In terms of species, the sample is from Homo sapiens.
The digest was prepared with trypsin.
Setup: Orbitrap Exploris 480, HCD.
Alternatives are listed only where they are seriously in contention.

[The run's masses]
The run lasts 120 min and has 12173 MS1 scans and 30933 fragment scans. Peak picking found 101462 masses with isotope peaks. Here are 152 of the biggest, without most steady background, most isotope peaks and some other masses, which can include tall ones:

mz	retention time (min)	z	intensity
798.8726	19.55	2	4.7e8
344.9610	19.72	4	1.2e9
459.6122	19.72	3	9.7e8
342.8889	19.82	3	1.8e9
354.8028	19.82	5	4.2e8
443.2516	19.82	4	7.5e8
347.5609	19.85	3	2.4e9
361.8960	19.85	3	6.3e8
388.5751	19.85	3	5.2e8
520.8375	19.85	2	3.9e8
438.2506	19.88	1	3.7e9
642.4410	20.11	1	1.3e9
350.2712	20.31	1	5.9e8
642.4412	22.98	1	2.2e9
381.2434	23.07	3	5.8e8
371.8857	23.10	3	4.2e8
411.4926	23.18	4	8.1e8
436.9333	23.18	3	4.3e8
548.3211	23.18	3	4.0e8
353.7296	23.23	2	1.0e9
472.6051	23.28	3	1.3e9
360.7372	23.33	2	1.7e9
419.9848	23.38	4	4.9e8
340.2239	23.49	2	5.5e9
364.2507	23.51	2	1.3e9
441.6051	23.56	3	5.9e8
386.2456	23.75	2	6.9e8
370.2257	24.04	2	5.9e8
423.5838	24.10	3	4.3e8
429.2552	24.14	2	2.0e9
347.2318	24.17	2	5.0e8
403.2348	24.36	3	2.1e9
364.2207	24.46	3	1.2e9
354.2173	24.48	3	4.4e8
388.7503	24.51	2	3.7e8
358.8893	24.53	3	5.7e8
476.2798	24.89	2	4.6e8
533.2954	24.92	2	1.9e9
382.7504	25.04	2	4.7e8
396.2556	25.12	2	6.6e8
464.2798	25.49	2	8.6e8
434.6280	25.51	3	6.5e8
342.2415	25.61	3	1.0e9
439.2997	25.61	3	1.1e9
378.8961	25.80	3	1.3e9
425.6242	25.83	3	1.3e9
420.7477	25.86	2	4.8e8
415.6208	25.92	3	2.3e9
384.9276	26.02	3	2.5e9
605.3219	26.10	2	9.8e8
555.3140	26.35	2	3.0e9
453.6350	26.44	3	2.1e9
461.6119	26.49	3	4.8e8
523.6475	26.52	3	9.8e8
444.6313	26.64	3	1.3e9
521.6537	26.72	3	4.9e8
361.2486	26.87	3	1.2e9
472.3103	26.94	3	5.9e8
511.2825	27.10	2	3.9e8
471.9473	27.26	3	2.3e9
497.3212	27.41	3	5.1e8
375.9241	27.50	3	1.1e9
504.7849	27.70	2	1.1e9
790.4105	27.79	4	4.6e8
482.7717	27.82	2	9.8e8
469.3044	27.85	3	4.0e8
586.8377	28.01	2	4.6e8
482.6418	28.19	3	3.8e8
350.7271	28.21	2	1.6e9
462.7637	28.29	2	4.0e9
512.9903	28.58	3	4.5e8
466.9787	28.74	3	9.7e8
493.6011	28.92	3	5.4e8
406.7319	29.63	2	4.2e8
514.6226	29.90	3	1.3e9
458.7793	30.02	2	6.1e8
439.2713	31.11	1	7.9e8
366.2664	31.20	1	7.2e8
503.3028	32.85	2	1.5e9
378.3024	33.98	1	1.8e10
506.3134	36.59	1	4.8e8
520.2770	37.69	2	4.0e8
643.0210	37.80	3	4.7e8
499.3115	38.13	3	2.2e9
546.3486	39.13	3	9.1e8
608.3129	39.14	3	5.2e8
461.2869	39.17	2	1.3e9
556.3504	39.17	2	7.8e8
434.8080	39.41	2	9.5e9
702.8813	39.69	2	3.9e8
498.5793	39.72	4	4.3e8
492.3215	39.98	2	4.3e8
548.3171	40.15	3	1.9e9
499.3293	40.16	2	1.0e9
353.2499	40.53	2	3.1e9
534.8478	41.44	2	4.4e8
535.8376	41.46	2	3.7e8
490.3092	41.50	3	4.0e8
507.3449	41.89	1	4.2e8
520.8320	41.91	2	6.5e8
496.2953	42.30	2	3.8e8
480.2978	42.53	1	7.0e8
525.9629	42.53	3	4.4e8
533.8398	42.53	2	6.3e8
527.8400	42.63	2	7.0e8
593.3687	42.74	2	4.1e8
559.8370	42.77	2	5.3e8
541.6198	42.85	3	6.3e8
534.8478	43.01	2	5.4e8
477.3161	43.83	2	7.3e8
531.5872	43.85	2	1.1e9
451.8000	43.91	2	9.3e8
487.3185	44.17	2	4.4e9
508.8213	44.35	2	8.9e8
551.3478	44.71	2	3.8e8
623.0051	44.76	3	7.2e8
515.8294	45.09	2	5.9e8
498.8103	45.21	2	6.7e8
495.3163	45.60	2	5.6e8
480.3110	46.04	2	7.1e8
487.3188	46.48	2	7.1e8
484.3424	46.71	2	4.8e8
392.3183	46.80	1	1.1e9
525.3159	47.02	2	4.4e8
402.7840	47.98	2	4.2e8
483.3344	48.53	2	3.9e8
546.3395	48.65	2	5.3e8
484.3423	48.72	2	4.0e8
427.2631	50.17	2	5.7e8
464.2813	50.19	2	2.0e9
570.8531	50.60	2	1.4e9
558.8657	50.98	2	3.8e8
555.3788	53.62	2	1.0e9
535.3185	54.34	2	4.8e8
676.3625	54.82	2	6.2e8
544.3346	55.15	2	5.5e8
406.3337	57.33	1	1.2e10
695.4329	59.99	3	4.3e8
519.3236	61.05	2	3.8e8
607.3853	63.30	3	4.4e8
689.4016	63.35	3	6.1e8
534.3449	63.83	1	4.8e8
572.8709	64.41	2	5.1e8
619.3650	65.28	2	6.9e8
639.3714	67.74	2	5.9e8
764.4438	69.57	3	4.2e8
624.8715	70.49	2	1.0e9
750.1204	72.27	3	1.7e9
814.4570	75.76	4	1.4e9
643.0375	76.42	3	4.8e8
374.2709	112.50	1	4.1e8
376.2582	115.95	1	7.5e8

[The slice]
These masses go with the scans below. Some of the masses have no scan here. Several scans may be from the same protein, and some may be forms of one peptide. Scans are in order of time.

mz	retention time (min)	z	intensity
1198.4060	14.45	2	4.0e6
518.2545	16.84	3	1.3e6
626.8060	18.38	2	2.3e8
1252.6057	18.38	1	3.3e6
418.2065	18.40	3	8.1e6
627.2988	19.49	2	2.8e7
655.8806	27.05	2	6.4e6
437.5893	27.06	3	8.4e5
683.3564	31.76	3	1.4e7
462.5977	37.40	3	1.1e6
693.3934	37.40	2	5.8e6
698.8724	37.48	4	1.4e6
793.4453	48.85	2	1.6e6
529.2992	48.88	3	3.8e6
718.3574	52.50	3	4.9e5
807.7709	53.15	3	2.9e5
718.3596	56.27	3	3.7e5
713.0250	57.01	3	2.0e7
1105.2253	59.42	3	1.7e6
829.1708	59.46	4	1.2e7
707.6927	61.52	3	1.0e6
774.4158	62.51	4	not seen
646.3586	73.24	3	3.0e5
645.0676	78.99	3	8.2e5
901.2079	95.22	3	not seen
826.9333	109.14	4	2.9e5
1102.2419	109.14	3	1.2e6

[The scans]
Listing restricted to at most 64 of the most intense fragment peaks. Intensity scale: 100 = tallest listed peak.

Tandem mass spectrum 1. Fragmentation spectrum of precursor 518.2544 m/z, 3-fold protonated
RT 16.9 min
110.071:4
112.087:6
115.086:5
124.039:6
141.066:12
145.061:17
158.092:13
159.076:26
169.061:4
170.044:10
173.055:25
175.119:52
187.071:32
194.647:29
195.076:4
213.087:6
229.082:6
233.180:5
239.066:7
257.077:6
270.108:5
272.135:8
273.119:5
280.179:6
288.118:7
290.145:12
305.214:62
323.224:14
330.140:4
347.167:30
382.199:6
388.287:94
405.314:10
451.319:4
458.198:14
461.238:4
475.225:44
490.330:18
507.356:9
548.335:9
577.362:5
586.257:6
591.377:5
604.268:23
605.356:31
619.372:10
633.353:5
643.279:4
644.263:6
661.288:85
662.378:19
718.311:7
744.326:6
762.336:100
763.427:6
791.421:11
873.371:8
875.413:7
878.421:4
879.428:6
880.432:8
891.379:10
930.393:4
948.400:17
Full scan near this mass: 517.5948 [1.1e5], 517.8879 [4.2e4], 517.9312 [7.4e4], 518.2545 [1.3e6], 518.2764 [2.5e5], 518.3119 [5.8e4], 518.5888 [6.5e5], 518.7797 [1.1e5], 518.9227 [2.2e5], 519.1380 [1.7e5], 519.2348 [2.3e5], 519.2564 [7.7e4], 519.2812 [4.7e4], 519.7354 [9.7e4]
Sequence: GDK[TMTpro]GETGEQGDR
P(correct): 99%
Annotated peaks:
112.087: imm(R-17)
141.066: internal TG-18
145.061: a2
158.092: y1-17
159.076: internal TG
169.061: internal GE-18
173.055: b2
175.119: y1
187.071: internal GE
270.108: internal GET-18
272.135: y2-18
273.119: y2-17
288.118: internal GET
290.145: y2
305.214: cleaved tag
330.140: y3-17
347.167: y3
458.198: y4-17
475.225: y4
490.330: internal K[TMTpro]G
548.335: internal DK[TMTpro]
577.362: a3
586.257: y5-18
604.268: y5
605.356: b3
619.372: internal K[TMTpro]GE
643.279: y6-18
644.263: y6-17
661.288: y6
662.378: b4
744.326: y7-18
762.336: y7
763.427: a5
791.421: b5
873.371: y8-18
891.379: y8
930.393: y9-18
948.400: y9

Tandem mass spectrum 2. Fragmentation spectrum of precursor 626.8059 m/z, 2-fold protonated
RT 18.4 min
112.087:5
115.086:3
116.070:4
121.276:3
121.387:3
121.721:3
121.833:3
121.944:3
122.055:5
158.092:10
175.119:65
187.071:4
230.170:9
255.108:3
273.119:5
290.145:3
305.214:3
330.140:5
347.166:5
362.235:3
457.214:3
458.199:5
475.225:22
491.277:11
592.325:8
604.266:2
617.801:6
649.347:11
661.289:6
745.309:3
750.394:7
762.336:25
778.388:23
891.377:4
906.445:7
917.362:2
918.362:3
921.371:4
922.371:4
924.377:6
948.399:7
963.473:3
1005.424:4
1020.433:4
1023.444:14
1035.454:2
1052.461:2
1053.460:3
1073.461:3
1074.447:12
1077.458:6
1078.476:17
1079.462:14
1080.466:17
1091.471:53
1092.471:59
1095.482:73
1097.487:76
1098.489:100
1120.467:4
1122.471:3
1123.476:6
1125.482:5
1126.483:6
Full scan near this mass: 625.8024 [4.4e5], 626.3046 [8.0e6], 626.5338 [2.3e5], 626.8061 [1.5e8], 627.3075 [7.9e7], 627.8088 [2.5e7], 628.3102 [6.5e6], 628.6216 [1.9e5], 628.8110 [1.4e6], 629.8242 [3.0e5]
Relative to scan 1, this peptide measures about 300.14 Da lighter. The peaks in common include scan 1's y1, y2, y3, y4, y5, y6, y7 and y8. Shifted by that mass: scan 1's b4 to 362.235 (b1 here), b5 to 491.277 (b2 here).
Sequence: [TMTpro]-GETGEQGDR
P(correct): 99%
Annotated peaks:
112.087: imm(R-17)
158.092: y1-17
175.119: y1
273.119: y2-17
290.145: y2
305.214: cleaved tag
330.140: y3-17
347.166: y3
362.235: b1
457.214: y4-18
458.199: y4-17
475.225: y4
491.277: b2
592.325: b3
604.266: y5
617.801: p-18^2
649.347: b4
661.289: y6
745.309: y7-17
750.394: a5
762.336: y7
778.388: b5
891.377: y8
906.445: b6
963.473: b7

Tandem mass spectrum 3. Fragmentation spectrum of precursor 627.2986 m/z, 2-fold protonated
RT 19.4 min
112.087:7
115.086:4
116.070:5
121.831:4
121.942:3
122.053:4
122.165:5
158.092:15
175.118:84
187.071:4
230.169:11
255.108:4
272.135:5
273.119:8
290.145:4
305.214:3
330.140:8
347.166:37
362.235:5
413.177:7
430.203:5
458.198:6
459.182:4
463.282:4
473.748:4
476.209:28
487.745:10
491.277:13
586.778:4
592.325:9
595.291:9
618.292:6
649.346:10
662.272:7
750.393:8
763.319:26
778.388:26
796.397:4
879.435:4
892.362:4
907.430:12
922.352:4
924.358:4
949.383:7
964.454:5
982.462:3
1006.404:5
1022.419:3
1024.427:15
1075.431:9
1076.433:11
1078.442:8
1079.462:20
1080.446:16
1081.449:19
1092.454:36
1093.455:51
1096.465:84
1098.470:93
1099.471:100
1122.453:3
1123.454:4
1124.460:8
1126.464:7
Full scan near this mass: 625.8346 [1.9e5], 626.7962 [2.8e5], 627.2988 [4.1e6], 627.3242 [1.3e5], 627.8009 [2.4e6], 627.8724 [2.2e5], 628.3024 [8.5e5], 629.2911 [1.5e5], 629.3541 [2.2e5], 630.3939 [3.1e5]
Relative to scan 2, the neutral mass is about 0.99 Da heavier. The peaks in common include scan 2's b1, b2, b3, b4, b5, y1, y2 and y3. Shifted by that mass: that scan's b6 to 907.430, b7 to 964.454, y4 to 476.209, y6 to 662.272, y7 to 763.319.
Sequence: [TMTpro]-GETGEQ[Deamidated]GDR
P(correct): 99%
Annotated peaks:
112.087: imm(R-17)
158.092: y1-17
175.118: y1
272.135: y2-18
273.119: y2-17
290.145: y2
305.214: cleaved tag
330.140: y3-17
347.166: y3
362.235: b1
458.198: y4-18
459.182: y4-17
463.282: a2
476.209: y4
491.277: b2
592.325: b3
618.292: p-18^2
649.346: b4
662.272: y6
750.393: a5
763.319: y7
778.388: b5
879.435: a6
892.362: y8
907.430: b6
964.454: b7

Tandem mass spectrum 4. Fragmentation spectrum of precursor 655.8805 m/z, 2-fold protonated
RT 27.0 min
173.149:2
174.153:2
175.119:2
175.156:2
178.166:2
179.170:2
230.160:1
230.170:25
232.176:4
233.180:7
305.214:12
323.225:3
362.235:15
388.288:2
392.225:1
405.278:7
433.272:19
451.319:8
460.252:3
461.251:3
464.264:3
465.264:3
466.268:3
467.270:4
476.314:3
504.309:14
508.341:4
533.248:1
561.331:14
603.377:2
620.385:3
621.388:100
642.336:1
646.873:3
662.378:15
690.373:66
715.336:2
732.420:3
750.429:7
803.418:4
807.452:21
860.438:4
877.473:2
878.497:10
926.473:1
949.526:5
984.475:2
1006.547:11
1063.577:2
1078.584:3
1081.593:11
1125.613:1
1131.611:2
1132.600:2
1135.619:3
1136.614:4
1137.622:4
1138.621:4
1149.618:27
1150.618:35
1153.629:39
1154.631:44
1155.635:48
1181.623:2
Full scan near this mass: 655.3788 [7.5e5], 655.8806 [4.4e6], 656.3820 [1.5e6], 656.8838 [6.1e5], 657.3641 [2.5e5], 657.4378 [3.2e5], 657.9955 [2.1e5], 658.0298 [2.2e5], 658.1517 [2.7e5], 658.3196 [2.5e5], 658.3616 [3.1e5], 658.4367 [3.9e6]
Sequence: [TMTpro]-GAAGEP[Oxidation]GK[TMTpro]
P(correct): 90%
Annotated peaks:
305.214: cleaved tag
362.235: b1
405.278: a2
433.272: b2
451.319: y1
476.314: a3
504.309: b3
508.341: y2
561.331: b4
603.377: y3-18
621.388: y3
646.873: p-18^2
662.378: a5
690.373: b5
732.420: y4-18
750.429: y4
803.418: b6
807.452: y5
860.438: b7
878.497: y6
949.526: y7

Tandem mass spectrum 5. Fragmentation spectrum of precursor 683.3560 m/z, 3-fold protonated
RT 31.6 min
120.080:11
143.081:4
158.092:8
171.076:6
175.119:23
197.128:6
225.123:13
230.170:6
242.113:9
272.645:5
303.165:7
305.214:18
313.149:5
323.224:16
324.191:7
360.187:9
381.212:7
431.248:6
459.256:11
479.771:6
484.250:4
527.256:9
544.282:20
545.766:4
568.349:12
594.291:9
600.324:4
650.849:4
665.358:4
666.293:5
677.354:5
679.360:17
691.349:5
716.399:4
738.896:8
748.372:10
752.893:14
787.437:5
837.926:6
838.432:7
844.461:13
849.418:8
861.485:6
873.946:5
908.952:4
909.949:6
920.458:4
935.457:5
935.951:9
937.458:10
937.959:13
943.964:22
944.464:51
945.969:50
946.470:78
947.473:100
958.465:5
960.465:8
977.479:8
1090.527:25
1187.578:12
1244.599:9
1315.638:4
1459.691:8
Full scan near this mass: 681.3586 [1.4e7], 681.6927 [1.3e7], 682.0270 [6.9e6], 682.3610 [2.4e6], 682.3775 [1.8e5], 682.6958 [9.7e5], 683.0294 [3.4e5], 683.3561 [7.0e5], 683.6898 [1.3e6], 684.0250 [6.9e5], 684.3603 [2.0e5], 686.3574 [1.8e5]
Sequence: [TMTpro]-GARGSAGPP[Oxidation]GATGFP[Oxidation]GAAGR
P(correct): 75%
Annotated peaks:
120.080: imm(F)
158.092: y1-17
175.119: y1
242.113: internal P[Oxidation]GA
272.645: y6^2
305.214: cleaved tag
313.149: internal SAGP
431.248: b7^2
479.771: b8^2
527.256: y6-17
544.282: y6
545.766: y12^2
594.291: y13^2
600.324: b11^2
650.849: b12^2
677.354: p-18^3
679.360: b13^2
691.349: y7
716.399: b5-17
748.372: y8
752.893: b14^2
787.437: b6-17
837.926: b16^2
838.432: b16^2+i
844.461: b7-17
849.418: y9
861.485: b7
920.458: y10
977.479: y11
1090.527: y12
1187.578: y13
1244.599: y14
1315.638: y15
1459.691: y17

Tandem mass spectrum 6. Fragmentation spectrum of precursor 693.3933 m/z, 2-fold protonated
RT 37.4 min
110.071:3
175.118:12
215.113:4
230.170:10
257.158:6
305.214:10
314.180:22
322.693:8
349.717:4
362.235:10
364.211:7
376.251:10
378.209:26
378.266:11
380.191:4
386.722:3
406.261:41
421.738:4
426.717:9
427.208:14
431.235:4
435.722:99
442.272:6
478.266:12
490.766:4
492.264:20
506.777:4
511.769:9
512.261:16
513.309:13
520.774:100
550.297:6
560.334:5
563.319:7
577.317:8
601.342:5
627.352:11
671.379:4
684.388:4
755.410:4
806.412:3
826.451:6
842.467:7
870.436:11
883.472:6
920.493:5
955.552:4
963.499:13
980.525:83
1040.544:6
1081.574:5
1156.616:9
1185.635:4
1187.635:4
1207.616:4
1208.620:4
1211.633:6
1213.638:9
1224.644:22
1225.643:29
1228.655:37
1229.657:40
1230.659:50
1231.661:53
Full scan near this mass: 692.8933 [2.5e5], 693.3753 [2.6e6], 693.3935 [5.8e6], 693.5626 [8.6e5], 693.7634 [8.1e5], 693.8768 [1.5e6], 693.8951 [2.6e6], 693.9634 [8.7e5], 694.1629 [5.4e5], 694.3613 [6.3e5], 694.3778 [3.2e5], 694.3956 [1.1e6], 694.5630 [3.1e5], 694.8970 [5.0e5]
Sequence: [TMTpro]-TPGPQGIAGQR
P(correct): 99%
Annotated peaks:
175.118: y1
305.214: cleaved tag
378.266: a1
380.191: internal PGPQ
406.261: b1
431.235: y4
490.766: y10^2
550.297: internal PGPQGI
560.334: b3
601.342: y6
684.388: p-18^2
826.451: y8
842.467: b6
883.472: y9
955.552: b7
963.499: y10-17
980.525: y10

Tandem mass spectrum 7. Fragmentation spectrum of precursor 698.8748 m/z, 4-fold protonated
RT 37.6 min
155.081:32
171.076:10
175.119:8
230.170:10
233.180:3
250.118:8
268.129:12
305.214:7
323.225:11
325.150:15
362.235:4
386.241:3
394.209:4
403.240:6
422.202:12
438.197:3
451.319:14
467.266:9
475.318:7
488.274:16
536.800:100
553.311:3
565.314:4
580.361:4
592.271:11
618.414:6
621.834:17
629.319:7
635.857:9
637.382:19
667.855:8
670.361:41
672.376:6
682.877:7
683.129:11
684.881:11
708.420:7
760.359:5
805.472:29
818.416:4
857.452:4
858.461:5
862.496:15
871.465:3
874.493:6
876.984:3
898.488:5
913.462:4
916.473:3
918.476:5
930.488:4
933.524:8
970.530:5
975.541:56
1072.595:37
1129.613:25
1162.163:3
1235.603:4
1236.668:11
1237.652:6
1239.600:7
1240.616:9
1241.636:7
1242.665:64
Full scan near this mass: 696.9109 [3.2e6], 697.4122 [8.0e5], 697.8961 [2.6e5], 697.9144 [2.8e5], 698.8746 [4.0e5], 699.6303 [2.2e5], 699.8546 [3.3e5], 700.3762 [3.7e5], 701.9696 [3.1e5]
Sequence: [TMTpro]-GETGPAGRPGEVGPPGPP[Oxidation]GPAGEK[TMTpro]
P(correct): 40%
Annotated peaks:
155.081: internal GP
171.076: internal P[Oxidation]G
268.129: internal GPP[Oxidation]
305.214: cleaved tag
325.150: internal GPP[Oxidation]G
362.235: b1
403.240: y5^2
422.202: internal PGPP[Oxidation]G
451.319: y1
488.274: y7^2
536.800: y8^2
565.314: y9^2
580.361: y2
637.382: y3
708.420: y4
805.472: y5
862.496: y6
975.541: y7
1072.595: y8
1129.613: y9

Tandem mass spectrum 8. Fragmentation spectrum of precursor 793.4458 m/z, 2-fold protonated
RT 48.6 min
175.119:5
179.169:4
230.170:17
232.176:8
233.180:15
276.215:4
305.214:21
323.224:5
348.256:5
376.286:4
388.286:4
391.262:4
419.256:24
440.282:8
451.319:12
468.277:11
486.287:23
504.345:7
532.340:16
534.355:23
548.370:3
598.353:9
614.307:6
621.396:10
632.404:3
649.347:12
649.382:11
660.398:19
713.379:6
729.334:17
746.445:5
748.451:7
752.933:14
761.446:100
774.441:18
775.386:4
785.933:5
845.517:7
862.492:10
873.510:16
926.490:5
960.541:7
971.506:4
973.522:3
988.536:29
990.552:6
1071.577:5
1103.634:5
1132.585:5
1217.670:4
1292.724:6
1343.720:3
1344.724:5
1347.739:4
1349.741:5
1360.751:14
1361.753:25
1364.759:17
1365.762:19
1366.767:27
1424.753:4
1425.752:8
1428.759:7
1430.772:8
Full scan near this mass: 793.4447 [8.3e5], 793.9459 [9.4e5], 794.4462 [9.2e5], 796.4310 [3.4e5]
Sequence: [TMTpro]-NLQNVDM[Oxidation]K[TMTpro]
P(correct): 99%
Annotated peaks:
305.214: cleaved tag
391.262: a1
419.256: b1
451.319: y1
504.345: a2
532.340: b2
534.355: y2-64
598.353: y2
632.404: a3
649.382: y3-64
660.398: b3
713.379: y3
746.445: a4
748.451: y4-64
761.446: p-64^2
774.441: b4
845.517: a5
862.492: y5-64
873.510: b5
926.490: y5
960.541: a6
971.506: b6-17
988.536: b6
990.552: y6-64
1071.577: b7-64
1103.634: y7-64

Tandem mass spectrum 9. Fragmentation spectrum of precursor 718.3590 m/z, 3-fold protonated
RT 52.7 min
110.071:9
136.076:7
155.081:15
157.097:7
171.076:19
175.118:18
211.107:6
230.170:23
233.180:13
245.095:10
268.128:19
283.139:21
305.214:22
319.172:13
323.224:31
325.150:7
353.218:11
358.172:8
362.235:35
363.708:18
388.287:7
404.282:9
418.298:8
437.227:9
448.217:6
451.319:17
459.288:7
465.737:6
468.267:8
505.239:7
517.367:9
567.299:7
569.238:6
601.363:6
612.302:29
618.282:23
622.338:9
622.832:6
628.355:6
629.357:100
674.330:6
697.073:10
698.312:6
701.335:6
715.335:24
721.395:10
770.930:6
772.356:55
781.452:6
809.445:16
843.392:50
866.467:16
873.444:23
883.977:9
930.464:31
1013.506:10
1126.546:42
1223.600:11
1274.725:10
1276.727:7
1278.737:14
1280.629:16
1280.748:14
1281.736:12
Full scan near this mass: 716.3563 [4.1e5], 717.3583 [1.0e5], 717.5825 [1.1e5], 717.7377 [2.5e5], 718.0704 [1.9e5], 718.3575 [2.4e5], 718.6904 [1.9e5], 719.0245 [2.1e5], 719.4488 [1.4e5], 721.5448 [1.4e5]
Sequence: [TMTpro]-GPP[Oxidation]GPM[Oxidation]GPP[Oxidation]GLAGPP[Oxidation]GESGR
P(correct): 65%
Lower-ranked matches: [TMTpro]-GPP[Oxidation]GP[Oxidation]MGPP[Oxidation]GLAGPP[Oxidation]GESGR - 5%
The fragments leave the site open.
Annotated peaks (best match):
155.081: internal GP
171.076: internal P[Oxidation]G
175.118: y1
211.107: internal PP[Oxidation]
245.095: internal PM[Oxidation]
268.128: internal PP[Oxidation]G
305.214: cleaved tag
319.172: y3
325.150: internal GPP[Oxidation]G
358.172: y7^2
362.235: b1
448.217: y4
459.288: b2
505.239: y5
569.238: internal PP[Oxidation]GPM[Oxidation]G
601.363: a4
612.302: y13^2
618.282: y6
629.357: b4
698.312: y7-17
715.335: y7
772.356: y8
809.445: b6-64
843.392: y9
866.467: b7-64
873.444: b6
930.464: b7
1013.506: y11
1126.546: y12
1223.600: y13
1280.629: y14

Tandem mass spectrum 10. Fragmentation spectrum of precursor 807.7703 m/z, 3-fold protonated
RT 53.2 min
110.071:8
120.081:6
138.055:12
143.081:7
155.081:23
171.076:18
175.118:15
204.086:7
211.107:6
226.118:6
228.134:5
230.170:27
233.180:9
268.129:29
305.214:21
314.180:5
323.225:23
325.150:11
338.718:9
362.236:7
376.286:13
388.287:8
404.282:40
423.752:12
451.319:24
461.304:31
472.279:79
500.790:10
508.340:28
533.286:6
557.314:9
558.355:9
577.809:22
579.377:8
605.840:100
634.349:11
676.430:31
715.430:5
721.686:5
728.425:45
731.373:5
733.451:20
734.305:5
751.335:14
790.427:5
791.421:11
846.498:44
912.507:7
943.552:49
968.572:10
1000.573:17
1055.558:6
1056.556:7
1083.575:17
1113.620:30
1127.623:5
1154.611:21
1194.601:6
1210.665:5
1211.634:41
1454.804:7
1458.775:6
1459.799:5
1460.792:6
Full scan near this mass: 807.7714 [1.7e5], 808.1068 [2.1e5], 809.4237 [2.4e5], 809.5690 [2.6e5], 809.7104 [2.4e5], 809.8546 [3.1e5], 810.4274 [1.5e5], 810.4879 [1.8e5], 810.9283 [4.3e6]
Sequence: [TMTpro]-VGPP[Oxidation]GPSGNAGPP[Oxidation]GPP[Oxidation]GPAGK[TMTpro]
P(correct): 75%
Annotated peaks:
143.081: internal P[Oxidation]G-28
155.081: internal GP
171.076: internal P[Oxidation]G
211.107: internal PP[Oxidation]
226.118: internal AGP
268.129: internal GPP[Oxidation]
305.214: cleaved tag
325.150: internal GPP[Oxidation]G
338.718: y4^2
376.286: a1
404.282: b1
423.752: y6^2
451.319: y1
461.304: b2
472.279: y7^2
500.790: y8^2
508.340: y2
557.314: y9^2
558.355: b3
579.377: y3
605.840: y10^2
634.349: y11^2
676.430: y4
728.425: b5
733.451: y5
846.498: y6
912.507: b7
943.552: y7
1000.573: y8
1083.575: b9
1113.620: y9
1154.611: b10
1194.601: b11-17
1210.665: y10
1211.634: b11

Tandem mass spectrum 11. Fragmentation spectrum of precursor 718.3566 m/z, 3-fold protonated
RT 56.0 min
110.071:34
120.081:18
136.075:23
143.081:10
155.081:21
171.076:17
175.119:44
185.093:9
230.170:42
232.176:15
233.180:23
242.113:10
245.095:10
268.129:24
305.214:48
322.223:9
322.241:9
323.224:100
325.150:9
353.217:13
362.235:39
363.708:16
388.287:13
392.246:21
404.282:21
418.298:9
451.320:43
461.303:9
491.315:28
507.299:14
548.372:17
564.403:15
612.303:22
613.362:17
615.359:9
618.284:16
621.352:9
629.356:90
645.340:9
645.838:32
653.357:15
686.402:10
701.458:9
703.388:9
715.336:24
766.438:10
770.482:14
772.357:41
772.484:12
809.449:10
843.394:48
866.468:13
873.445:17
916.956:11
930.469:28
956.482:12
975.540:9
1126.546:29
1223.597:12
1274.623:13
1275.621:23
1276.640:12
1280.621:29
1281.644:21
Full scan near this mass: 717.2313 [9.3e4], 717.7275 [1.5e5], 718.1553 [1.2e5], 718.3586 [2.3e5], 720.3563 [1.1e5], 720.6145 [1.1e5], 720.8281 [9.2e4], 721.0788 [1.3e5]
Sequence: [TMTpro]-GPP[Oxidation]GPM[Oxidation]GPP[Oxidation]GLAGPP[Oxidation]GESGR
P(correct): 60%
Lower-ranked matches: [TMTpro]-GPP[Oxidation]GP[Oxidation]MGPP[Oxidation]GLAGPP[Oxidation]GESGR - 5%
The fragments leave the site open.
Annotated peaks (best match):
175.119: y1
268.129: internal PP[Oxidation]G
305.214: cleaved tag
325.150: internal GPP[Oxidation]G
362.235: b1
612.303: y13^2
618.284: y6
629.356: b4
715.336: y7
772.357: y8
809.449: b6-64
843.394: y9
866.468: b7-64
873.445: b6
930.469: b7
956.482: y10
1126.546: y12
1223.597: y13
1280.621: y14

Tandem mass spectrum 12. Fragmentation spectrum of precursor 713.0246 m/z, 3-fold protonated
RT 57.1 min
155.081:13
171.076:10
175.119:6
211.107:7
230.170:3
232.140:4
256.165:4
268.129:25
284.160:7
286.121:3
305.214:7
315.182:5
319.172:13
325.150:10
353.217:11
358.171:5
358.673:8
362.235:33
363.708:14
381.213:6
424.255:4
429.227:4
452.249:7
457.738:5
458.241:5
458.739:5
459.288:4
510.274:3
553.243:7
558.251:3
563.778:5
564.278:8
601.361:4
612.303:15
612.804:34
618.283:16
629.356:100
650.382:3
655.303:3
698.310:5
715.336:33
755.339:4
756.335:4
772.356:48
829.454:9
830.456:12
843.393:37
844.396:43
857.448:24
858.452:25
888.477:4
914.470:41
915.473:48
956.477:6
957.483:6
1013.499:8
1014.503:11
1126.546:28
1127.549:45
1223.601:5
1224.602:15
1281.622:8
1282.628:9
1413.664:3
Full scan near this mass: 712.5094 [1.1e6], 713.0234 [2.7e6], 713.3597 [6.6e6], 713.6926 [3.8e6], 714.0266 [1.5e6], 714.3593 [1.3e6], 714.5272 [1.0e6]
Sequence: [TMTpro]-GPP[Oxidation]GPMGPP[Oxidation]GLAGPP[Oxidation]GESGR
P(correct): 70%
Annotated peaks:
155.081: internal GP
171.076: internal P[Oxidation]G
175.119: y1
211.107: internal PP[Oxidation]
232.140: y2
268.129: internal PP[Oxidation]G
284.160: internal P[Oxidation]GL
286.121: internal GPM
305.214: cleaved tag
319.172: y3
325.150: internal GPP[Oxidation]G
358.171: y7^2
362.235: b1
381.213: internal PP[Oxidation]GL
452.249: internal PP[Oxidation]GLA
459.288: b2
553.243: internal PP[Oxidation]GPMG
563.778: y12^2
601.361: a4
612.303: y13^2
618.283: y6
629.356: b4
698.310: y7-17
715.336: y7
772.356: y8
829.454: a6
843.393: y9
857.448: b6
858.452: b6+i
914.470: b7
915.473: b7+i
956.477: y10
957.483: y10+i
1013.499: y11
1126.546: y12
1223.601: y13

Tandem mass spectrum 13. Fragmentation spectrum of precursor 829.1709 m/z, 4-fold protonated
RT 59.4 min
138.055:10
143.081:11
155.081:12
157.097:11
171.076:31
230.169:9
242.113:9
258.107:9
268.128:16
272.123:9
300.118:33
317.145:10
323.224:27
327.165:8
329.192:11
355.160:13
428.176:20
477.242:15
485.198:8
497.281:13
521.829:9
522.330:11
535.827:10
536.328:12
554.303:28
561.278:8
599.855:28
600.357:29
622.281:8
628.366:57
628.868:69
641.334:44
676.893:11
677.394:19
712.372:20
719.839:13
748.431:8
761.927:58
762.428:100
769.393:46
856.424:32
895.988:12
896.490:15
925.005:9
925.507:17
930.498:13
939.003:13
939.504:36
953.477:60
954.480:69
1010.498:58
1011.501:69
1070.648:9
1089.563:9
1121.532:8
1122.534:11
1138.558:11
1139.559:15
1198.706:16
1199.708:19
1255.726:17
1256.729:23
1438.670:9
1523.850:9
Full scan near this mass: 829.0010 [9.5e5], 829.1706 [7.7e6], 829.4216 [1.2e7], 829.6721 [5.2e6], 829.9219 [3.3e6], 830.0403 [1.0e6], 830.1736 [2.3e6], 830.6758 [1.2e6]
Sequence: [TMTpro]-GHRGFSGLQGPPGPPGSPGEQGPSGASGPAGPR as its M+2 isotope
P(correct): 90%
Annotated peaks:
242.113: internal PGS
329.192: y3
477.242: y11^2
497.281: y5
554.303: y6
641.334: y7
712.372: y8
769.393: y9
856.424: y10
953.477: y11
954.480: y11+i
1010.498: y12
1011.501: y12+i
1121.532: y13-17
1122.534: y13-17+i
1138.558: y13
1139.559: y13+i

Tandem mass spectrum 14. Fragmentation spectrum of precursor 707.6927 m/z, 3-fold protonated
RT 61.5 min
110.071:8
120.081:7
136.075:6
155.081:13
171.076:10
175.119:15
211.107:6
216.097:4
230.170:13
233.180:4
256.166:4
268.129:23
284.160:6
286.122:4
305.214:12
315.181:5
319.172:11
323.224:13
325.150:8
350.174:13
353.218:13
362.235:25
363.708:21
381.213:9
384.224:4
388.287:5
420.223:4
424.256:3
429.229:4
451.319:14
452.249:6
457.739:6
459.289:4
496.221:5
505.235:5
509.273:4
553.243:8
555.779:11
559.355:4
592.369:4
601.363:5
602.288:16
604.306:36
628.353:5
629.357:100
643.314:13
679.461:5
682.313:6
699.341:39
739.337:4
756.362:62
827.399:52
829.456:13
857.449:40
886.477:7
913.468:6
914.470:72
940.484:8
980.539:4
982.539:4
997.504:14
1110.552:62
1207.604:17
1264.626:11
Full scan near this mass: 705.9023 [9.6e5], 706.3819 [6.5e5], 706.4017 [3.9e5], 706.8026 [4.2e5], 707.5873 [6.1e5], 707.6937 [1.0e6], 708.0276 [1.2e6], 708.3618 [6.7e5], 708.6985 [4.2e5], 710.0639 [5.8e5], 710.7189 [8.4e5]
Sequence: [TMTpro]-GPP[Oxidation]GPMGPP[Oxidation]GLAGPPGESGR
P(correct): 70%
Annotated peaks:
155.081: internal GP
171.076: internal P[Oxidation]G
175.119: y1
211.107: internal PP[Oxidation]
216.097: y4-17^2
268.129: internal PP[Oxidation]G
284.160: internal P[Oxidation]GL
286.122: internal GPM
305.214: cleaved tag
319.172: y3
325.150: internal GPP[Oxidation]G
350.174: y7^2
362.235: b1
381.213: internal PP[Oxidation]GL
452.249: internal PP[Oxidation]GLA
459.289: b2
496.221: internal PP[Oxidation]GPM
505.235: y5
509.273: internal PP[Oxidation]GLAG
553.243: internal PP[Oxidation]GPMG
555.779: y12^2
601.363: a4
602.288: y6
604.306: y13^2
629.357: b4
682.313: y7-17
699.341: y7
739.337: y8-17
756.362: y8
827.399: y9
829.456: a6
857.449: b6
886.477: a7
914.470: b7
940.484: y10
997.504: y11
1110.552: y12
1207.604: y13
1264.626: y14

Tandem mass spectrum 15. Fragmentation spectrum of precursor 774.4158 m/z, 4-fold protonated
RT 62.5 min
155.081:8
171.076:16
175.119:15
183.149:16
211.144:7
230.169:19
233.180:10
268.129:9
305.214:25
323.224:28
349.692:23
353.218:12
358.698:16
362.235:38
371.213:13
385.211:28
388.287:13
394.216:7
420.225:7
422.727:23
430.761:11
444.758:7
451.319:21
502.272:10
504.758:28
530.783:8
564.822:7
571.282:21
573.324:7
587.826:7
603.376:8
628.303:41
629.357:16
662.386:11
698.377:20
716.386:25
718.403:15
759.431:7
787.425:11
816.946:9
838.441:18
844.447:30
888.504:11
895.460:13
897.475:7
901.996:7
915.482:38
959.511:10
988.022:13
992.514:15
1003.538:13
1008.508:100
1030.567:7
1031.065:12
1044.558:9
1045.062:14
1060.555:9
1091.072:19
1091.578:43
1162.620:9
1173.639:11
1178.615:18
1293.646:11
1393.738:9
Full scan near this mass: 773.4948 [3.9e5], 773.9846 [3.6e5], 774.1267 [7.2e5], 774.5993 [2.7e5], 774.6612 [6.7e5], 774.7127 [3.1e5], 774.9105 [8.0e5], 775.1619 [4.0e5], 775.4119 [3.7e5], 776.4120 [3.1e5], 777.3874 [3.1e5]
Sequence: [TMTpro]-GPP[Oxidation]GSAGAP[Oxidation]GK[TMTpro]DGLNGLP[Oxidation]GPIGP[Oxidation]P[Oxidation]GP[Oxidation]R
P(correct): 70%
Annotated peaks:
155.081: internal GP
171.076: internal P[Oxidation]G
175.119: y1
183.149: internal PI-28
211.144: internal PI
268.129: internal PP[Oxidation]G
305.214: cleaved tag
362.235: b1
504.758: y10^2
571.282: y5
603.376: internal P[Oxidation]GK[TMTpro]
628.303: y6
629.357: b4
698.377: b5-18
716.386: b5
718.403: internal P[Oxidation]GK[TMTpro]D
759.431: b11^2
787.425: b6
816.946: b12^2
838.441: y8
844.447: b7
888.504: internal P[Oxidation]GK[TMTpro]DGL
895.460: y9
897.475: b8-18
901.996: b14^2
915.482: b8
1008.508: y10
1091.578: b18-18^2
1178.615: y12

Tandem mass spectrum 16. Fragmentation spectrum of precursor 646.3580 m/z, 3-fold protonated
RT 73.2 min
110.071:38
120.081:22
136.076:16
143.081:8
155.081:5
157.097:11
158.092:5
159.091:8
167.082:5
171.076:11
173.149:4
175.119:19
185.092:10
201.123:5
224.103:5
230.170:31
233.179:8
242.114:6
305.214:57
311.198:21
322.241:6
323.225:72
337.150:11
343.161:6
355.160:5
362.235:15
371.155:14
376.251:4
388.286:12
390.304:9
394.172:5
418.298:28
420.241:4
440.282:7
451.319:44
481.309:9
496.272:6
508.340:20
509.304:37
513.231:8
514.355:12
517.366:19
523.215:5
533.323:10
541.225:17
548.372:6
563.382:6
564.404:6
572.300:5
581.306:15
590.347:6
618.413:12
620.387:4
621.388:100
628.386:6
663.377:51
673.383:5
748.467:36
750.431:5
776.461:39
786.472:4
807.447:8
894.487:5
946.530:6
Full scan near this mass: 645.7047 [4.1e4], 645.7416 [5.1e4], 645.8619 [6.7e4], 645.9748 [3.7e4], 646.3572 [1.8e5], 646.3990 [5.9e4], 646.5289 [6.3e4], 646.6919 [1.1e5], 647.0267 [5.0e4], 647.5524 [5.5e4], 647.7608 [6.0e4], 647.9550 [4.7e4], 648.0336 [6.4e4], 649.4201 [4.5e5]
Sequence: [TMTpro]-GFPGLP[Oxidation]GPSGEP[Oxidation]GK[TMTpro]
P(correct): 75%
Annotated peaks:
120.081: imm(F)
143.081: internal P[Oxidation]G-28
155.081: internal PG
157.097: internal PS-28
167.082: internal PS-18
171.076: internal P[Oxidation]G
185.092: internal PS
224.103: internal GPS-18
242.114: internal GPS
305.214: cleaved tag
311.198: y3^2
355.160: internal P[Oxidation]GPS
362.235: b1
371.155: internal PSGE
451.319: y1
481.309: a2
496.272: y7^2
508.340: y2
509.304: b2
541.225: internal P[Oxidation]GPSGE
572.300: y9-18^2
581.306: y9^2
621.388: y3
663.377: b4
748.467: a5
750.431: y4
776.461: b5
807.447: y5
894.487: y6
946.530: b7

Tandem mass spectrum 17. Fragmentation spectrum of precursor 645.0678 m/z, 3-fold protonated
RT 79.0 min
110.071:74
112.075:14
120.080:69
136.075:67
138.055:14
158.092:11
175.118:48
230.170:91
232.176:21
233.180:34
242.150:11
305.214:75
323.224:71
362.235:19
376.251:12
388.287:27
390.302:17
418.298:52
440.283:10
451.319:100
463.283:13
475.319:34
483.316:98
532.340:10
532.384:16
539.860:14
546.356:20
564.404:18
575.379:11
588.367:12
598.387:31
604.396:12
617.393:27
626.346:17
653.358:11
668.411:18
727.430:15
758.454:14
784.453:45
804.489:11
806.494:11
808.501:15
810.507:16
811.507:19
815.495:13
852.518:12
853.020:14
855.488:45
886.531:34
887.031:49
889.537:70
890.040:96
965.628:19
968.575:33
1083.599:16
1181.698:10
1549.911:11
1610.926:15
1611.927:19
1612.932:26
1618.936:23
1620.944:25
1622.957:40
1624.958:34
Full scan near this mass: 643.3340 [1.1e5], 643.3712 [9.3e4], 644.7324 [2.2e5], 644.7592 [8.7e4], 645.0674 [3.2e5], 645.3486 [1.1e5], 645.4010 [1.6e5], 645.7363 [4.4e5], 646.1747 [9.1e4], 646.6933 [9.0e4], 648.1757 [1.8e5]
Sequence: [TMTpro]-LK[TMTpro]DIAGEFK[TMTpro]
P(correct): 99%
Annotated peaks:
120.080: imm(F)
242.150: internal IAG
305.214: cleaved tag
390.302: a1
418.298: b1
451.319: y1
483.316: b3^2
539.860: b4^2
575.379: b5^2
598.387: y2
668.411: b7^2
727.430: y3
758.454: y8^2
784.453: y4
855.488: y5
965.628: b3
968.575: y6
1083.599: y7

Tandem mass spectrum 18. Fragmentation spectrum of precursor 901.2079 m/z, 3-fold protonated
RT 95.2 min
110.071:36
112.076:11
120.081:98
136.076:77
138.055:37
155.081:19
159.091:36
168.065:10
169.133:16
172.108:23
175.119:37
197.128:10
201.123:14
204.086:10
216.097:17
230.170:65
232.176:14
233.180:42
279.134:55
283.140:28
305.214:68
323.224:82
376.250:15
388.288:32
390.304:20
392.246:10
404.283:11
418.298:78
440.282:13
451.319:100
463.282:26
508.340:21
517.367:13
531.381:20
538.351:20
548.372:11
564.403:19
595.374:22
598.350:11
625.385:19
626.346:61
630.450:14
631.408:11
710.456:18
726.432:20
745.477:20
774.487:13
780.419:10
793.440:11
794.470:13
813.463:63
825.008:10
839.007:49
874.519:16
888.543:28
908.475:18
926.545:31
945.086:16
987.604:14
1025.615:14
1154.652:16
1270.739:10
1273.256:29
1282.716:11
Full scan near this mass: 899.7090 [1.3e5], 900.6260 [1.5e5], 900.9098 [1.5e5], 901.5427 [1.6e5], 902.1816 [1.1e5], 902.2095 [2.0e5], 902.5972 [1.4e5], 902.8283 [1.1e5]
Sequence: [TMTpro]-IIVDELK[TMTpro]QEVISTSSK[TMTpro]
P(correct): 99%
Annotated peaks:
305.214: cleaved tag
390.304: a1
418.298: b1
451.319: y1
531.381: b2
538.351: y2
625.385: y3
630.450: b3
710.456: b7^2
726.432: y4
745.477: b4
774.487: b8^2
813.463: y5
839.007: b9^2
874.519: b5
888.543: b10^2
926.545: y6
945.086: b11^2
987.604: b6
1025.615: y7
1154.652: y8
1282.716: y9

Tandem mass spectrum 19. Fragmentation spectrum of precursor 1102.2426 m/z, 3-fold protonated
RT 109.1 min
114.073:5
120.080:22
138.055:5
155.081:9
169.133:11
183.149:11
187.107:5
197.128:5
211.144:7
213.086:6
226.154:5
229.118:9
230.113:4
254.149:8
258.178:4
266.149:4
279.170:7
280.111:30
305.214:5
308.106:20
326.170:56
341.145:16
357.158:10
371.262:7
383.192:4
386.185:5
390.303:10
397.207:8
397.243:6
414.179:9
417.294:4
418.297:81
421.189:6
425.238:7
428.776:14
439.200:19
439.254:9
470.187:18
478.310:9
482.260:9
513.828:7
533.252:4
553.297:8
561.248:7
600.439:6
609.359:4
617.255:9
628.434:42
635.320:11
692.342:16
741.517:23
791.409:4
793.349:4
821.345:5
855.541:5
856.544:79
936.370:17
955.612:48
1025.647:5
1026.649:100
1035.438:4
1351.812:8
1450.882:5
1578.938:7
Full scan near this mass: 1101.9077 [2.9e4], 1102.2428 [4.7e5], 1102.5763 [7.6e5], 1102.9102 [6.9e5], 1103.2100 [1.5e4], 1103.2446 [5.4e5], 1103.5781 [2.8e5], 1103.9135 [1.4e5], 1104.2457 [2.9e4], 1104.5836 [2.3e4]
Sequence: [TMTpro]-LPIIDVAPLDVGAPDQEFGFDVGPVC[Carbamidomethyl]FL
P(correct): 99%
Annotated peaks:
120.080: imm(F)
155.081: internal GP
169.133: internal PV-28
183.149: internal PI-28
197.128: internal PV
211.144: internal PI
213.086: internal PD
229.118: internal ID
254.149: internal VGP
279.170: y2
280.111: internal C[Carbamidomethyl]F-28
305.214: cleaved tag
308.106: internal C[Carbamidomethyl]F
326.170: internal PLD
341.145: internal PDQ
357.158: internal PVC[Carbamidomethyl]
383.192: internal DVAP
390.303: a1
397.207: internal APLD
414.179: internal GPVC[Carbamidomethyl]
418.297: b1
421.189: y3-18
425.238: internal PLDV
439.200: y3
439.254: internal PIID
470.187: internal PDQE
482.260: internal PLDVG
553.297: internal PLDVGA
600.439: a3
609.359: internal PIIDVA
617.255: internal PDQEF
628.434: b3
635.320: y5
692.342: y6
741.517: b4
791.409: y7
856.544: b5
955.612: b6
1026.649: b7
1351.812: b10
1450.882: b11
1578.938: b13

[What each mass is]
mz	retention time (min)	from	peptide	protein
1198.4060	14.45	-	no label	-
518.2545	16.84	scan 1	GDK[TMTpro]GETGEQGDR	COL1A1
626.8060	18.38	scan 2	[TMTpro]-GETGEQGDR	COL1A1
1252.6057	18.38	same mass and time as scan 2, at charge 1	[TMTpro]-GETGEQGDR	COL1A1
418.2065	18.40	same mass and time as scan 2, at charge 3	[TMTpro]-GETGEQGDR	COL1A1
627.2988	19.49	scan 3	[TMTpro]-GETGEQ[Deamidated]GDR	COL1A1
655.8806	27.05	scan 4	[TMTpro]-GAAGEP[Oxidation]GK[TMTpro]	COL1A1
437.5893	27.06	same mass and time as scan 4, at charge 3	[TMTpro]-GAAGEP[Oxidation]GK[TMTpro]	COL1A1
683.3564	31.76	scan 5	[TMTpro]-GARGSAGPP[Oxidation]GATGFP[Oxidation]GAAGR (uncertain)	COL1A1, if the peptide is right
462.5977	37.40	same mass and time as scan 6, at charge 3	[TMTpro]-TPGPQGIAGQR	COL1A1
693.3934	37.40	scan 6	[TMTpro]-TPGPQGIAGQR	COL1A1
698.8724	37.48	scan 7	[TMTpro]-GETGPAGRPGEVGPPGPP[Oxidation]GPAGEK[TMTpro] (only a guess)	COL1A1, if the peptide is right
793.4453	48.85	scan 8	[TMTpro]-NLQNVDM[Oxidation]K[TMTpro]	CD44
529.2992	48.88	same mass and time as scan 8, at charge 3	[TMTpro]-NLQNVDM[Oxidation]K[TMTpro]	CD44
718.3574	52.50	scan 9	[TMTpro]-GPP[Oxidation]GPM[Oxidation]GPP[Oxidation]GLAGPP[Oxidation]GESGR (uncertain)	COL1A1, if the peptide is right
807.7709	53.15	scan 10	[TMTpro]-VGPP[Oxidation]GPSGNAGPP[Oxidation]GPP[Oxidation]GPAGK[TMTpro] (uncertain)	COL1A1, if the peptide is right
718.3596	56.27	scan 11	[TMTpro]-GPP[Oxidation]GPM[Oxidation]GPP[Oxidation]GLAGPP[Oxidation]GESGR (uncertain)	COL1A1, if the peptide is right
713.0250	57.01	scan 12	[TMTpro]-GPP[Oxidation]GPMGPP[Oxidation]GLAGPP[Oxidation]GESGR (uncertain)	COL1A1, if the peptide is right
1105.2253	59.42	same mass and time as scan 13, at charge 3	[TMTpro]-GHRGFSGLQGPPGPPGSPGEQGPSGASGPAGPR as its M+2 isotope	COL1A1
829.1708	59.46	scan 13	[TMTpro]-GHRGFSGLQGPPGPPGSPGEQGPSGASGPAGPR as its M+2 isotope	COL1A1
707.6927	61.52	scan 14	[TMTpro]-GPP[Oxidation]GPMGPP[Oxidation]GLAGPPGESGR (uncertain)	COL1A1, if the peptide is right
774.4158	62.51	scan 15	[TMTpro]-GPP[Oxidation]GSAGAP[Oxidation]GK[TMTpro]DGLNGLP[Oxidation]GPIGP[Oxidation]P[Oxidation]GP[Oxidation]R (uncertain)	COL1A1, if the peptide is right
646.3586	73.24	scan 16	[TMTpro]-GFPGLP[Oxidation]GPSGEP[Oxidation]GK[TMTpro] (uncertain)	COL1A1 (or a close relative), if the peptide is right
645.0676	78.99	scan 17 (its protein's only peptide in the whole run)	[TMTpro]-LK[TMTpro]DIAGEFK[TMTpro]	ATL3 (rests on one peptide)
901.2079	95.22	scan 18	[TMTpro]-IIVDELK[TMTpro]QEVISTSSK[TMTpro]	RACK1
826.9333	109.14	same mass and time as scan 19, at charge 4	[TMTpro]-LPIIDVAPLDVGAPDQEFGFDVGPVC[Carbamidomethyl]FL	COL1A1
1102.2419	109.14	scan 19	[TMTpro]-LPIIDVAPLDVGAPDQEFGFDVGPVC[Carbamidomethyl]FL	COL1A1

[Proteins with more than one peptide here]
- Scans 1, 2, 3, 4, 6, 13 and 19: 6 peptides of Collagen alpha-1(I) chain (COL1A1, P02452). These scans cover residues 587-594, 948-958, 1094-1105, 1109-1141 and 1437-1464 of its 1464 residues. Scans 5, 7, 9, 10, 11, 12, 14, 15 and 16 may belong here too.